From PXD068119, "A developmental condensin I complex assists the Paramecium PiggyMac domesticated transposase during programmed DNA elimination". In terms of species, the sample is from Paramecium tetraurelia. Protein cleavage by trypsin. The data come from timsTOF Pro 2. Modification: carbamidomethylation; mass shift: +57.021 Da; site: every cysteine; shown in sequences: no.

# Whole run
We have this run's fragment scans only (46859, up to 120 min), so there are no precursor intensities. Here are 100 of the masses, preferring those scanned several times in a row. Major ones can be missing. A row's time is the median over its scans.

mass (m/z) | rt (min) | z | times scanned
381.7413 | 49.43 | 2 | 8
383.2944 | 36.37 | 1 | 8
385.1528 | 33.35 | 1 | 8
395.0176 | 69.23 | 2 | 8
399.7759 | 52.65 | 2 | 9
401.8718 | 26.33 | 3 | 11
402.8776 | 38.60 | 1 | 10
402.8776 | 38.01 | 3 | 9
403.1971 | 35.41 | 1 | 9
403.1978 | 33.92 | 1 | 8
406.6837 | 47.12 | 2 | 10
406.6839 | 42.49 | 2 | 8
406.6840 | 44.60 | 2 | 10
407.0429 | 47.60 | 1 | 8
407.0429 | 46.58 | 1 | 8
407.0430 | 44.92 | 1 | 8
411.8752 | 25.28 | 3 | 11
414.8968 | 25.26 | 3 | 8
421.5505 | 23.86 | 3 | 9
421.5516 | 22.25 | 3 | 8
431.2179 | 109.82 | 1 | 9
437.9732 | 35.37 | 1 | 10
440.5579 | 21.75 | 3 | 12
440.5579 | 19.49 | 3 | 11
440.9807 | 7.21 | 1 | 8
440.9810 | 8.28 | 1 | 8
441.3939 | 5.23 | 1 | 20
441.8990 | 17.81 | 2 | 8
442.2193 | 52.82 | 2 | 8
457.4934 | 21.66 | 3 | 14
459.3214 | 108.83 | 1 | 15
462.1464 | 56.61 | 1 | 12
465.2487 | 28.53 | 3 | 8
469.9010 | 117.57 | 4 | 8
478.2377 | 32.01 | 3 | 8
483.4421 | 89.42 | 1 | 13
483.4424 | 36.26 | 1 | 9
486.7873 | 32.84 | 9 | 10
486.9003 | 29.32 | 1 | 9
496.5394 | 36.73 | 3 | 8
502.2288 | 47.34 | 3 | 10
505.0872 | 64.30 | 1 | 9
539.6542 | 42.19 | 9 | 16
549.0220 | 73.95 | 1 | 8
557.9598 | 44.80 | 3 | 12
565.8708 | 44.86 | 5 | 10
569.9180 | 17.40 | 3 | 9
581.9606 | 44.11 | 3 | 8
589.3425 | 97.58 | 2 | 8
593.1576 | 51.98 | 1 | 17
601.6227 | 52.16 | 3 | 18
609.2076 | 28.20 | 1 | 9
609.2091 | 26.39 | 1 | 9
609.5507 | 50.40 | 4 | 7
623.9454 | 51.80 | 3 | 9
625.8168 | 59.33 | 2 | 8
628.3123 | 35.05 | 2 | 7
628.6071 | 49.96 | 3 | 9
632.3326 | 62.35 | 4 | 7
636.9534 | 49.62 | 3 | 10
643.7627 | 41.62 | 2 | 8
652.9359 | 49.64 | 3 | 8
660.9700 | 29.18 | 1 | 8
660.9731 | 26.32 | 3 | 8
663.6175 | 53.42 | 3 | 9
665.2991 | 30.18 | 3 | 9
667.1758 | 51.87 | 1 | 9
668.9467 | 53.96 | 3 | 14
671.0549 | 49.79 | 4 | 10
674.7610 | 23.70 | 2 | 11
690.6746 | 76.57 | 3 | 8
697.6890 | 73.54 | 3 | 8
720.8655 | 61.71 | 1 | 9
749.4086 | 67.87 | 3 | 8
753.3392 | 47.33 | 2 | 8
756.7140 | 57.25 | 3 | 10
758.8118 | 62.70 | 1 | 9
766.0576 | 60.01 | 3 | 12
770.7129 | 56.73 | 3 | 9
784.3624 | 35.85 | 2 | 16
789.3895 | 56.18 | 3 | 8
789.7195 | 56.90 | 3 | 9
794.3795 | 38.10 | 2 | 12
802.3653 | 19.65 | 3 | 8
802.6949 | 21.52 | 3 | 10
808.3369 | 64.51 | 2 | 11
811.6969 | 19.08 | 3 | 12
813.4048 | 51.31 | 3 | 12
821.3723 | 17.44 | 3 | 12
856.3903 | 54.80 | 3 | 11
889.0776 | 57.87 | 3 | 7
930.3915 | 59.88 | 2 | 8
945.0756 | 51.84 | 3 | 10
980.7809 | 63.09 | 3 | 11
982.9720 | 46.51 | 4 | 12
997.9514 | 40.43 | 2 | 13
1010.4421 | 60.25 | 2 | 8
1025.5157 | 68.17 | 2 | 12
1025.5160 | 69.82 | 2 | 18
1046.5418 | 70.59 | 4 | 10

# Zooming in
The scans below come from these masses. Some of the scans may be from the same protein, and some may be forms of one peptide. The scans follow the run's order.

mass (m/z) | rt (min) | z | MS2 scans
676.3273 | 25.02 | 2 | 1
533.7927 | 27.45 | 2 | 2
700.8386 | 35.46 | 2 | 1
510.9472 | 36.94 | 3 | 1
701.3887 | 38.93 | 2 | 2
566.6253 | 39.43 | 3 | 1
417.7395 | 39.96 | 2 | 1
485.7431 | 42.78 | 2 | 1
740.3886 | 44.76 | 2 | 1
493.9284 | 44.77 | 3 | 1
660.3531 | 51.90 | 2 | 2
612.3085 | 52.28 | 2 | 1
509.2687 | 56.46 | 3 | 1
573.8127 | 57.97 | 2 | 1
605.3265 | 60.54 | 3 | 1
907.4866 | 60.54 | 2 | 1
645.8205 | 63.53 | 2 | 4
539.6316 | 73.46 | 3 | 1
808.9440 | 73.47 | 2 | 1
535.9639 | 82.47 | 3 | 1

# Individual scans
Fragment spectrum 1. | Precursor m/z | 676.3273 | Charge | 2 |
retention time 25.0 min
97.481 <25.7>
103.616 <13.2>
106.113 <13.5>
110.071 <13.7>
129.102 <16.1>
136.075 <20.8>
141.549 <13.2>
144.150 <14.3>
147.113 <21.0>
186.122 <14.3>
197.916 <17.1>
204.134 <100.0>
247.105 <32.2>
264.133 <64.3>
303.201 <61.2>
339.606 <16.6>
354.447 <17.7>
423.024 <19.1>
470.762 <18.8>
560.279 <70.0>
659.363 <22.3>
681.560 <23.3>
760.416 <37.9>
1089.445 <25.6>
Peak assignments: y1 +K (147.11); y2 +G (204.13); y3 +V (303.20); y6 +NEI (659.36); y7 +T (760.42); y1-H2O (129.10); y2-H2O (186.12); a2 (264.13); imm Y (136.08)
Likeliest peptide: QYNGETNEIVGK - 0.90

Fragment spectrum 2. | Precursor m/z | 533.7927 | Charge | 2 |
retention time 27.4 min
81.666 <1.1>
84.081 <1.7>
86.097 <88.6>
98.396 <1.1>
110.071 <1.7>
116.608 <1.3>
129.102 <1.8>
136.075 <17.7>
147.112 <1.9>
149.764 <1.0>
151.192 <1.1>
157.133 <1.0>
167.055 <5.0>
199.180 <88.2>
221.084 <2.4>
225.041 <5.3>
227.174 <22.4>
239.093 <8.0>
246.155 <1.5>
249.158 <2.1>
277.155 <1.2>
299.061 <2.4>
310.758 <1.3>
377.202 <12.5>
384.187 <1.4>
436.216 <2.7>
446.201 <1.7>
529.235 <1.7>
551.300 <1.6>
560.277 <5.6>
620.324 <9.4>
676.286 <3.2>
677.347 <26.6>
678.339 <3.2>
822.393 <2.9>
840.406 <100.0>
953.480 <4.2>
Peak assignments: y1 +K (147.11); y3 +TE (377.20); y6 +GSV (620.32); y7 +G (677.35); y8 +Y (840.41); y9 +I (953.48); b2 +II (227.17); y1-H2O (129.10); y8-H2O (822.39); a2 (199.18); IY-CO internal (249.16); IY internal (277.16); imm K-NH3 (84.08); imm L/I (86.10); imm Y (136.08)
Likeliest peptide: IIYGGSVTEK - 0.99

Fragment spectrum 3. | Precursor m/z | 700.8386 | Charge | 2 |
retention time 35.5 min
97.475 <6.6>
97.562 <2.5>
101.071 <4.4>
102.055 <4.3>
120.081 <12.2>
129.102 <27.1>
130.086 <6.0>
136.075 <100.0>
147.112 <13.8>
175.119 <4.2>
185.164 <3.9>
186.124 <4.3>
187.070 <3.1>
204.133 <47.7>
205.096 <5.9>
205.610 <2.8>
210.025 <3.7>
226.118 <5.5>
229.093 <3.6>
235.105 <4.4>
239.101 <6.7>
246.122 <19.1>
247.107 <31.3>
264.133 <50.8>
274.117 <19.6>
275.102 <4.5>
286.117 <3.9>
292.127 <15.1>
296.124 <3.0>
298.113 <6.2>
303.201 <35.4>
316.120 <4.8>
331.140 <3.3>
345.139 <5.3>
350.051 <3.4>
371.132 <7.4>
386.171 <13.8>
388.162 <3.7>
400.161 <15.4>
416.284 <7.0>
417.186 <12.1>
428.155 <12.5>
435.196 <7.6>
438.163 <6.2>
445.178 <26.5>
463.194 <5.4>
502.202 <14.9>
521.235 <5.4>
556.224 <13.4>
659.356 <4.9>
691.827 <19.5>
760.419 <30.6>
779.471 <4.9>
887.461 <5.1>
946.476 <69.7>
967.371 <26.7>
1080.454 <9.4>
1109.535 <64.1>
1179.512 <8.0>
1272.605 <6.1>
Peak assignments: y1 +K (147.11); y2 +G (204.13); y3 +V (303.20); y4 +I (416.28); y7 +TNE (760.42); y9 +GE (946.48); y10 +Y (1109.54); y11 +Y (1272.61); b2 +QY (292.13); y1-H2O (129.10); y1-NH3 (130.09); y2-H2O (186.12); b2-H2O (274.12); b2-NH3 (275.10); b3-NH3 (438.16); b8-H2O (967.37); b9-H2O (1080.45); a1 (101.07); a2 (264.13); parent-H2O^2 (691.83); GE internal (187.07); ETN internal (345.14); imm E (102.06); imm Y (136.08)
Likeliest peptide: QYYGETNEIVGK - 0.99

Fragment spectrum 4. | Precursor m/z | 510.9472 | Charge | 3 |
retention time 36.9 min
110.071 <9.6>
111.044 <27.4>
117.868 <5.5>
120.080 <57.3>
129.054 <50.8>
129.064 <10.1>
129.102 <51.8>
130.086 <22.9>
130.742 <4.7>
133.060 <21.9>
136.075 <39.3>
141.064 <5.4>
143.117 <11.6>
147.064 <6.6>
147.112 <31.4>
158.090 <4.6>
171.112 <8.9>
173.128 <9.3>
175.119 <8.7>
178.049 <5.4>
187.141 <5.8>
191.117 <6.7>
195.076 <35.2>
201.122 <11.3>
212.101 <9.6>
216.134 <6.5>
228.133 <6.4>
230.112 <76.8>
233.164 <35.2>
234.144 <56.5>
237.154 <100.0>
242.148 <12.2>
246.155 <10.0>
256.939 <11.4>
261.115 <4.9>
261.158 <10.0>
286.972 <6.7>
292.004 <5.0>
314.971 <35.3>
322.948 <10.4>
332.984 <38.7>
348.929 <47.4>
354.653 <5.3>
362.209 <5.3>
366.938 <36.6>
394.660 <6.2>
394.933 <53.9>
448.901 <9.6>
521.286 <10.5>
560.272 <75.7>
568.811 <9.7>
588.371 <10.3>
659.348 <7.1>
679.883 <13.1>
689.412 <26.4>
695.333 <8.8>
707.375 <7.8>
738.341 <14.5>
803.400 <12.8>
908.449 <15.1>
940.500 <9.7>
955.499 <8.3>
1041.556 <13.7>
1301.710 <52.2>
Peak assignments: y1 +K (147.11); y2 +S (234.14); y5 +QLI (588.37); y6 +T (689.41); y9 +TNH (1041.56); y9^2 (521.29); y11 +FL (1301.71); b2 +TQ (230.11); y1-H2O (129.10); y1-NH3 (130.09); y2-H2O (216.13); b2-H2O (212.10); imm H (110.07); imm F (120.08)
Likeliest peptide: TQFLTNHTQLISK - 0.99

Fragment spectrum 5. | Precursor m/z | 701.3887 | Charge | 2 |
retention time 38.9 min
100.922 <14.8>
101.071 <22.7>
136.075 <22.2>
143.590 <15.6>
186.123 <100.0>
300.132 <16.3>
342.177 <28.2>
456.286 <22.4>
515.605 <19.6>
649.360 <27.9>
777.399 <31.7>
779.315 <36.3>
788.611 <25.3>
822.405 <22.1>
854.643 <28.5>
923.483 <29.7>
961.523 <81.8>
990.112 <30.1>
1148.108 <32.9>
Peak assignments: y6 (649.36); y7 +Q (777.40); y9 +AL (961.52); b3 +NVQ (342.18); a2 (186.12); imm Q (101.07)
Likeliest peptide: NVQVALQNSSLTK - 0.90

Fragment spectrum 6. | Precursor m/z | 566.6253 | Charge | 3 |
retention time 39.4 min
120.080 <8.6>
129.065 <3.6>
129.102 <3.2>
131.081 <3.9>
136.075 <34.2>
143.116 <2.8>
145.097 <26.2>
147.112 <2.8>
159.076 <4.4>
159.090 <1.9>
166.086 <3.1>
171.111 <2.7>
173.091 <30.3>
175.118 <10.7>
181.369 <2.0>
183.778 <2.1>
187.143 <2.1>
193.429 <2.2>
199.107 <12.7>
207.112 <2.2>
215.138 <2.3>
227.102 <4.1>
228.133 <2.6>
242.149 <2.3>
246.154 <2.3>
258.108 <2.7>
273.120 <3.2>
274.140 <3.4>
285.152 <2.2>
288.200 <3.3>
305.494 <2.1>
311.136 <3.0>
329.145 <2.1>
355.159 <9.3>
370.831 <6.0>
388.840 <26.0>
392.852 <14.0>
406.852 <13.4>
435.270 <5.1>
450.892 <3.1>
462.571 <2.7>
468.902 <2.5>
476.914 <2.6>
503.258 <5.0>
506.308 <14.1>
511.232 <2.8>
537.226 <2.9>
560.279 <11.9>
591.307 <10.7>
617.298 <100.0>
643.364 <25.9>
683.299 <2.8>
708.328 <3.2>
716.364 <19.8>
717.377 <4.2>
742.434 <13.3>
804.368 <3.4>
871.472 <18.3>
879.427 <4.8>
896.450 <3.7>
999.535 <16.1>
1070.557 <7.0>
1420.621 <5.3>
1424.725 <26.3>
Peak assignments: y1 +R (175.12); y2 +I (288.20); y3 +F (435.27); y4 +A (506.31); y5 +H (643.36); y6 +V (742.43); y7 +E (871.47); y8 +Q (999.54); y9 +A (1070.56); y12 +PEQ (1424.73); b2 +TA (173.09); b3 +T (274.14); y10-NH3^2 (591.31); a2 (145.10); EQA-H2O internal (311.14); EQA internal (329.15); PEQ internal (355.16); PEQAQE internal (683.30); imm F (120.08)
Likeliest peptide: TATPEQAQEVHAFIR - 0.99

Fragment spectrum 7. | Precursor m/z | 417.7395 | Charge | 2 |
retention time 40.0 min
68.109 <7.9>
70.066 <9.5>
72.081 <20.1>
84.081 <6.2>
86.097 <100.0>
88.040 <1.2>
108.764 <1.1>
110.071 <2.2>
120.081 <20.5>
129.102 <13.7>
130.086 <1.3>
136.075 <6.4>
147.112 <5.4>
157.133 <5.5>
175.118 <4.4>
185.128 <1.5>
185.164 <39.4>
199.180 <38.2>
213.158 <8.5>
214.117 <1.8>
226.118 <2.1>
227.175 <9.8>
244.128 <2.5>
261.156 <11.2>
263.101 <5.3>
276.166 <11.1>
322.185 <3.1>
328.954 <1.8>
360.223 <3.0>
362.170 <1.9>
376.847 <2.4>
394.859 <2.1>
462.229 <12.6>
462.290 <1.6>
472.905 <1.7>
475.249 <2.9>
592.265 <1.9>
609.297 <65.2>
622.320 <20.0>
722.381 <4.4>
Peak assignments: y1 +K (147.11); y2 +N (261.16); y5 +FDV (622.32); b2 +LV (213.16); b3 +F (360.22); b4 +D (475.25); y1-H2O (129.10); y1-NH3 (130.09); y2-NH3 (244.13); a2 (185.16); VN internal (214.12); FD internal (263.10); VFD internal (362.17); imm V (72.08); imm K-NH3 (84.08); imm L/I (86.10); imm D (88.04); imm F (120.08)
Likeliest peptide: LVFDVNK - 0.98

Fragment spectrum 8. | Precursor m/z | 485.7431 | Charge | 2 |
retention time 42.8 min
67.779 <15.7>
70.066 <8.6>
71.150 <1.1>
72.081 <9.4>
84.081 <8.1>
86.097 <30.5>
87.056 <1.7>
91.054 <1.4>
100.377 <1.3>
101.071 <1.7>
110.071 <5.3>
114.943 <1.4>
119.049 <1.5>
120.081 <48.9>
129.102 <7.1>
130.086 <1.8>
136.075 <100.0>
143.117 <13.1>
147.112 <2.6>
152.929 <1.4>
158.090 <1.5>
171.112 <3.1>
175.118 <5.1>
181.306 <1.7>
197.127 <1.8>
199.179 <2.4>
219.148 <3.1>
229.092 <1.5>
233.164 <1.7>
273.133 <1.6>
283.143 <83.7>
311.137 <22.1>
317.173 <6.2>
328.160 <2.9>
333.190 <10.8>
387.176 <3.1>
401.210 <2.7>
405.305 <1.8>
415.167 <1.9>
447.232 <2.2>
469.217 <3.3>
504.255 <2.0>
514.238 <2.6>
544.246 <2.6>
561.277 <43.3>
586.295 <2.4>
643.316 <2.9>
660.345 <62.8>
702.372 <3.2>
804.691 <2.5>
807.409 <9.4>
Peak assignments: y1 +K (147.11); y2 +W (333.19); y3 +N (447.23); y4 +G (504.26); y5 +G (561.28); y6 +V (660.35); y7 +F (807.41); b2 +YF (311.14); y1-H2O (129.10); y1-NH3 (130.09); y5-NH3 (544.25); y6-NH3 (643.32); a2 (283.14); GGN internal (229.09); VGGN internal (328.16); imm V (72.08); imm K-NH3 (84.08); imm N (87.06); imm F (120.08); imm Y (136.08)
Likeliest peptide: YFVGGNWK - 0.99

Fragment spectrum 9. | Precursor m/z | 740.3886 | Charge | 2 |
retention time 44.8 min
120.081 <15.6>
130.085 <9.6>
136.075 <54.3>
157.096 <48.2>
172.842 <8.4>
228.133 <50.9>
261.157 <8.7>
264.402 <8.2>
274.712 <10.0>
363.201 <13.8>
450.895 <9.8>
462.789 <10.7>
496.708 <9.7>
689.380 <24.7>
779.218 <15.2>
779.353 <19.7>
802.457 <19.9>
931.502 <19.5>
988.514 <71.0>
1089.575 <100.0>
Peak assignments: y6 (689.38); y7 +I (802.46); y8 +E (931.50); y9 +G (988.51); y10 +T (1089.58); b2 +VG (157.10); b3 +A (228.13); y1-NH3 (130.09); imm Y (136.08)
Likeliest peptide: VGAYTGEISVEQVK - 0.99

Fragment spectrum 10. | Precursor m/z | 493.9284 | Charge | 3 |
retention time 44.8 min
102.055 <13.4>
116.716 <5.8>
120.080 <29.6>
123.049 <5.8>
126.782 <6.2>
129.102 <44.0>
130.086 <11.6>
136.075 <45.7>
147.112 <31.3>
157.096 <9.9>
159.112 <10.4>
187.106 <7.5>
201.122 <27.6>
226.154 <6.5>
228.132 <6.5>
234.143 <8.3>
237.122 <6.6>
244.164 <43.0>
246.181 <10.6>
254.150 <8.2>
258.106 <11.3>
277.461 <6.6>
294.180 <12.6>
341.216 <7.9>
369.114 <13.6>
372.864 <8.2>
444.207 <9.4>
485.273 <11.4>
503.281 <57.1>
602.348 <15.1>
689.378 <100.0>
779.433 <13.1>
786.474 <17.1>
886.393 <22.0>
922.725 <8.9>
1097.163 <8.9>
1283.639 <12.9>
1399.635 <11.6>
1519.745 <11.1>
Same neutral mass as scan 9, at another charge and at about the same time. Shared peaks include that scan's b2, b3 and y6.
Peak assignments: y1 +K (147.11); y2 +V (246.18); y4 +EQ (503.28); y5 +V (602.35); y6 +S (689.38); b2 +VG (157.10); b3 +A (228.13); y1-NH3 (130.09); y4-H2O (485.27); a2 (129.10); SV-CO internal (159.11); SV internal (187.11); IS internal (201.12); EQ internal (258.11); SVEQ internal (444.21); imm E (102.06); imm Y (136.08)
Likeliest peptide: VGAYTGEISVEQVK - 0.99

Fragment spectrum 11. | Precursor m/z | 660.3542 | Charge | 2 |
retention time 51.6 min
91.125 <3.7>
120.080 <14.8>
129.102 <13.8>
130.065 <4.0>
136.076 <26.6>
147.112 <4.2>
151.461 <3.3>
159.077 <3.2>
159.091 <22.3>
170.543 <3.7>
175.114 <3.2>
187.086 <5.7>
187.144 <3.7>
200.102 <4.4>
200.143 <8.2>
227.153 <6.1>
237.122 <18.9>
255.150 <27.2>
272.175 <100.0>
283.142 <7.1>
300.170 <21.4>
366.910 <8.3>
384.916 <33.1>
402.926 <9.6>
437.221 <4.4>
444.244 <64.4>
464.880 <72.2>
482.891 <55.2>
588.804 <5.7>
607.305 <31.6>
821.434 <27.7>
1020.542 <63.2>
Peak assignments: y1 +K (147.11); y4 +PAE (444.24); y5 +Y (607.31); y7 +TI (821.43); y9 +AQ (1020.54); b2 +WI (300.17); y1-H2O (129.10); a2 (272.18); AQ internal (200.10); imm Y (136.08); imm W (159.09)
Likeliest peptide: WIAQTIYPAEK - 0.99

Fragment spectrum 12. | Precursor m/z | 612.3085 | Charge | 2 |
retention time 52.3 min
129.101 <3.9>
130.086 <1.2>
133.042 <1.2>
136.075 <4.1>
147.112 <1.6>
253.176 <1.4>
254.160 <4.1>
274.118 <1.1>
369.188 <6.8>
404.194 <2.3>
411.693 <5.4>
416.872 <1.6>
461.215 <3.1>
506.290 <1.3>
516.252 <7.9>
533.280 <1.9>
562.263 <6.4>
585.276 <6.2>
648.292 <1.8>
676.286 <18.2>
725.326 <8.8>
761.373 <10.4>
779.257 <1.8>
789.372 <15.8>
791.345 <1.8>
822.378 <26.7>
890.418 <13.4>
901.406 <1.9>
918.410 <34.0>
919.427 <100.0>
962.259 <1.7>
Peak assignments: nothing assigned
Likeliest peptide: no peptide assigned

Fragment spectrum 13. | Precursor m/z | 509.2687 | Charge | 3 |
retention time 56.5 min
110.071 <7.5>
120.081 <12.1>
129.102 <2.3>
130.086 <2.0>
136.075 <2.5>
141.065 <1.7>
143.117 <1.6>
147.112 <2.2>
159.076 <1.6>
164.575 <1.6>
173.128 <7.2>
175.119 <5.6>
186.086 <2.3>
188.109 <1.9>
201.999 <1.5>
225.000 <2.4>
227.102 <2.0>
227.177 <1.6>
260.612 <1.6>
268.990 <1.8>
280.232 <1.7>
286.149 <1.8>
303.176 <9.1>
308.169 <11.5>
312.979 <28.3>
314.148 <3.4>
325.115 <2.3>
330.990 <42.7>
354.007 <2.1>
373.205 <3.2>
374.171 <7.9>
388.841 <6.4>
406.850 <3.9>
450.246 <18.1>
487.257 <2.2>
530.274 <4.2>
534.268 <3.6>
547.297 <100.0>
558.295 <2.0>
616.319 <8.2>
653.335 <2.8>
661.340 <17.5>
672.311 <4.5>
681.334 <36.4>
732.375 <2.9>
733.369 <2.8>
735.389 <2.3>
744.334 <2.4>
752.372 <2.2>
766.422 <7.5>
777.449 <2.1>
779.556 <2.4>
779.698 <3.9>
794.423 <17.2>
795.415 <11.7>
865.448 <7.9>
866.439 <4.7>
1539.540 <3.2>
Peak assignments: y1 +R (175.12); y2 +Q (303.18); y3 +F (450.25); y4 +P (547.30); y5 +N (661.34); y6 +A (732.38); b3 +LGH (308.17); b5 +PE (534.27); b6 +F (681.33); b7 +L (794.42); b8 +A (865.45); y2-NH3 (286.15); y4-NH3 (530.27); a2 (143.12); a6 (653.34); a7 (766.42); AN internal (186.09); PE internal (227.10); PEF internal (374.17); PEFL internal (487.26); PEFLA internal (558.30); imm H (110.07); imm F (120.08)
Likeliest peptide: LGHPEFLANPFQR - 0.99

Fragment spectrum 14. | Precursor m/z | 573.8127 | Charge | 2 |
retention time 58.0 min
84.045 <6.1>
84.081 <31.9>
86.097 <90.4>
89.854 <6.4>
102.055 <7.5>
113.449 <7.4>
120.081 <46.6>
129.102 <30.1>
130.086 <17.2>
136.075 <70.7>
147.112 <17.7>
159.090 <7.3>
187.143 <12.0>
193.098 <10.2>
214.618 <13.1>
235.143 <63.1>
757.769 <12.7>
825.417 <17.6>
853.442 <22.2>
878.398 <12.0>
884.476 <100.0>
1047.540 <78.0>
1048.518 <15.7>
Peak assignments: nothing assigned
Likeliest peptide: unknown

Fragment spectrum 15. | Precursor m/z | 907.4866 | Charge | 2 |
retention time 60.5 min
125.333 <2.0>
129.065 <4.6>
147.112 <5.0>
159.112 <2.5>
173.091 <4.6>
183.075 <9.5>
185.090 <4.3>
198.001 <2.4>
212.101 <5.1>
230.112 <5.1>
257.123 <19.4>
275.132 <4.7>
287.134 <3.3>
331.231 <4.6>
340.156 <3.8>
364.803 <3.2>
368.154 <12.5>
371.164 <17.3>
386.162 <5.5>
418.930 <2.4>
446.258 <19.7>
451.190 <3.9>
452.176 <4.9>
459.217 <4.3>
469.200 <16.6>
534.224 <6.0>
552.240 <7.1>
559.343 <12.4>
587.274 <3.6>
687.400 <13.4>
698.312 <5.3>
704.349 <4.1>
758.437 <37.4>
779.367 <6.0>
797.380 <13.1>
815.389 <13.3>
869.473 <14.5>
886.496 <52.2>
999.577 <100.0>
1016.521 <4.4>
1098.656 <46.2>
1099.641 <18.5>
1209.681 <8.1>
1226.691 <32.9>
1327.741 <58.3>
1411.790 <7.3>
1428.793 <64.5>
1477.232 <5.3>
Peak assignments: y1 +K (147.11); y3 +AI (331.23); y4 +D (446.26); y5 +L (559.34); y6 +Q (687.40); y7 +A (758.44); y8 +Q (886.50); y9 +I (999.58); y10 +V (1098.66); y11 +Q (1226.69); y12 +T (1327.74); y13 +T (1428.79); b4 (386.16); b8 (815.39); y8-NH3 (869.47); y11-NH3 (1209.68); y13-NH3 (1411.79); b2-H2O (183.08); b4-H2O (368.15); b5-H2O (469.20); b7-H2O (698.31); b8-H2O (797.38); a2 (173.09); a3 (230.11); AG internal (129.07); AGQ internal (257.12); GQT internal (287.13); QTTQ internal (459.22)
Likeliest peptide: EAGQTTQVIQAQLDAIK - 0.99

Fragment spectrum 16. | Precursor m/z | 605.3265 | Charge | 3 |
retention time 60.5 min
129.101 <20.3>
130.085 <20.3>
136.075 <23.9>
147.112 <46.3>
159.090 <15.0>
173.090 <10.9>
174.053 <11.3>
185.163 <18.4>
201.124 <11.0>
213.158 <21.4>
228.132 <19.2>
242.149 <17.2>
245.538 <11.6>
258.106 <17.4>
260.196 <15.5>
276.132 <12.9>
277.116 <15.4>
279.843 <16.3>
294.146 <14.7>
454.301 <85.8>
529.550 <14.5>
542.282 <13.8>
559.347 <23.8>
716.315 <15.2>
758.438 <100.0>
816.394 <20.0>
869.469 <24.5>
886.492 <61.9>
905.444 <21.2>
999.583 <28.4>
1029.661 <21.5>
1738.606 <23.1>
Same neutral mass as scan 15, in a different charge state and at about the same time. The peaks in common include that scan's y1, y5, y7, y8 and y9.
Peak assignments: y1 +K (147.11); y2 +I (260.20); y5 +LDA (559.35); y7 +AQ (758.44); y8 +Q (886.49); y9 +I (999.58); b3 +EAG (258.11); b7 (716.32); y1-H2O (129.10); y1-NH3 (130.09); y8-NH3 (869.47); a2 (173.09); VI-CO internal (185.16); VI internal (213.16); QV internal (228.13); IQ internal (242.15)
Likeliest peptide: EAGQTTQVIQAQLDAIK - 0.99

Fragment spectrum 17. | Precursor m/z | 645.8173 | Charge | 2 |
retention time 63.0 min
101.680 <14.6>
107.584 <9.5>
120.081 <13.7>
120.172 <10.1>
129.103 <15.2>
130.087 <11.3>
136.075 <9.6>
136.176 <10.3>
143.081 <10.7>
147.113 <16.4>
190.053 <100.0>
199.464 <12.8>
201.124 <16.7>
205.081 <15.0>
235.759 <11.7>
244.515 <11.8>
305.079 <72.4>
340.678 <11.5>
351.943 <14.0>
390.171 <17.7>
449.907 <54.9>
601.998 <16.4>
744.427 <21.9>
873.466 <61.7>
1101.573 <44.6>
Peak assignments: y1 +K (147.11); y6 (744.43); y7 +E (873.47); y9 +DI (1101.57); b1 +[Acetyl]-M[Oxidation] (190.05); b2 +D (305.08); y1-H2O (129.10); y1-NH3 (130.09); a3 (390.17)
Likeliest peptide: [Acetyl]-M[Oxidation]DIELQQLDK - 0.98

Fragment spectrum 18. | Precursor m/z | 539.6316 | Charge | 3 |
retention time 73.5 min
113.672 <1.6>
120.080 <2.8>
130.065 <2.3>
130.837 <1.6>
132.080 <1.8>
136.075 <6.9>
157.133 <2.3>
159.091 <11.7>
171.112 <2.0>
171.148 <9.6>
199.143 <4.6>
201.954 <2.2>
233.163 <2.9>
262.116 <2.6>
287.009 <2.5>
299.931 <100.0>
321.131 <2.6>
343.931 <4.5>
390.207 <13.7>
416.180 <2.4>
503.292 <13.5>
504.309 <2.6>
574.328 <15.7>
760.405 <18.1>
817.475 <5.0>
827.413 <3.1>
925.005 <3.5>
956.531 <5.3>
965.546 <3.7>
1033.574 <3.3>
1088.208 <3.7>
Peak assignments: y4 (390.21); y5 +I (503.29); y6 +A (574.33); y7 +W (760.41); y9 +PV (956.53); b2 +VV (199.14); a2 (171.15); imm Y (136.08); imm W (159.09)
Likeliest peptide: VVVAYEPVWAIGTGR - 0.90

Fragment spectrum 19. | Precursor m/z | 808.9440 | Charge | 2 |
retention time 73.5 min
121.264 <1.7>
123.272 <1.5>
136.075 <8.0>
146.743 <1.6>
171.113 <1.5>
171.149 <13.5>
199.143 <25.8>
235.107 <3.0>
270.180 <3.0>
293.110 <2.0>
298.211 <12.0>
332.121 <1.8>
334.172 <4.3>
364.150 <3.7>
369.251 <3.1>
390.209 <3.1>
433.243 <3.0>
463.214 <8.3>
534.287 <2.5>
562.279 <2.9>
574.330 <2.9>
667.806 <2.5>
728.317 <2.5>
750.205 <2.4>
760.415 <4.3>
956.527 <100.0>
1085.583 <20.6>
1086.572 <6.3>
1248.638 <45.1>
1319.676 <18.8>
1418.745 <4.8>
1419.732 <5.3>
The same neutral mass as scan 18, in a different charge state and at about the same time. Recurring here: that scan's b2, y4, y6, y7 and y9.
Peak assignments: y4 (390.21); y6 +AI (574.33); y7 +W (760.42); y9 +PV (956.53); y10 +E (1085.58); y11 +Y (1248.64); y12 +A (1319.68); y13 +V (1418.75); b2 +VV (199.14); b3 +V (298.21); b4 +A (369.25); y10-H2O^2 (534.29); a2 (171.15); VA internal (171.11); AY internal (235.11); VVA internal (270.18); AYE internal (364.15); VVAY internal (433.24); imm Y (136.08)
Likeliest peptide: VVVAYEPVWAIGTGR - 0.99

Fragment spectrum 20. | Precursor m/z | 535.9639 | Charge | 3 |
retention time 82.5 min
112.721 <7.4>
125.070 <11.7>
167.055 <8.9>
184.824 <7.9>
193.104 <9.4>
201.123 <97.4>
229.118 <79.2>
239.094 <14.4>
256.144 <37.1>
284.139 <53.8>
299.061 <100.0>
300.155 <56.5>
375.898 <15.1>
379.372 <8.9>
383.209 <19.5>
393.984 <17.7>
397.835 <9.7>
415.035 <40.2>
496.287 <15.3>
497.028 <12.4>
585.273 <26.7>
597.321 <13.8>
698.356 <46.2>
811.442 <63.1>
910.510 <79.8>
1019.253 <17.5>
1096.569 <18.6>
Peak assignments: y5 (585.27); y6 +L (698.36); y7 +I (811.44); y8 +V (910.51); y10^2 +PW (597.32); b2 +DL (229.12); b3 +A (300.16); y5-H2O^2 (284.14); a2 (201.12); PWV internal (383.21)
Likeliest peptide: DLAIPWVILGHSER - 0.99

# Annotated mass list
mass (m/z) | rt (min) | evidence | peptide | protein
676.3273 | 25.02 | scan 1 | QYNGETNEIVGK | a variant or close relative of Triosephosphate isomerase (A0C7D2)
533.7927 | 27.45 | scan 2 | IIYGGSVTEK | Triosephosphate isomerase (A0C7D2)
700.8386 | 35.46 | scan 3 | QYYGETNEIVGK | Triosephosphate isomerase (A0C7D2)
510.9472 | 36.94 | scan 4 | TQFLTNHTQLISK | Transmembrane protein (A0E6Y1)
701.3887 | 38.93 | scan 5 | NVQVALQNSSLTK | Triosephosphate isomerase (A0C7D2)
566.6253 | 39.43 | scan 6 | TATPEQAQEVHAFIR | Triosephosphate isomerase (A0C7D2)
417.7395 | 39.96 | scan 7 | LVFDVNK | Triosephosphate isomerase (A0C7D2)
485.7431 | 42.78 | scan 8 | YFVGGNWK | Triosephosphate isomerase (A0C7D2)
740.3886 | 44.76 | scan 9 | VGAYTGEISVEQVK | Triosephosphate isomerase (A0C7D2)
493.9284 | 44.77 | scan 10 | VGAYTGEISVEQVK | Triosephosphate isomerase (A0C7D2)
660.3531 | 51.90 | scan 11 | WIAQTIYPAEK | Transmembrane protein (A0E6Y1)
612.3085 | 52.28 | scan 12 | unassigned | -
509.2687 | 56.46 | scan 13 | LGHPEFLANPFQR | Transmembrane protein (A0E6Y1)
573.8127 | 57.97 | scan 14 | unassigned | -
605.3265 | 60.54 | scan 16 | EAGQTTQVIQAQLDAIK | Triosephosphate isomerase (A0C7D2)
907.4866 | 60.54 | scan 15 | EAGQTTQVIQAQLDAIK | Triosephosphate isomerase (A0C7D2)
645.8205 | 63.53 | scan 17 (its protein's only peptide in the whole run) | [Acetyl]-M[Oxidation]DIELQQLDK | Chromosome undetermined scaffold_112, whole genome shotgun sequence (A0BKM9) (rests on one peptide)
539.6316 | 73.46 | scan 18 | VVVAYEPVWAIGTGR | Triosephosphate isomerase (A0C7D2)
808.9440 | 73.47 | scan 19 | VVVAYEPVWAIGTGR | Triosephosphate isomerase (A0C7D2)
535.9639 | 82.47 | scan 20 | DLAIPWVILGHSER | Triosephosphate isomerase (A0C7D2)

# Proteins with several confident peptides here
- Scans 1, 2, 3, 5, 6, 7, 8, 9, 10, 15, 16, 18, 19 and 20: 11 peptides of Triosephosphate isomerase (GSPATT00035829001, A0C7D2) or of its close relatives.
- Scans 4, 11 and 13: 3 peptides of Transmembrane protein (GSPATT00023776001, A0E6Y1). These scans cover residues 155-165, 210-222 and 433-445 of its 475 residues.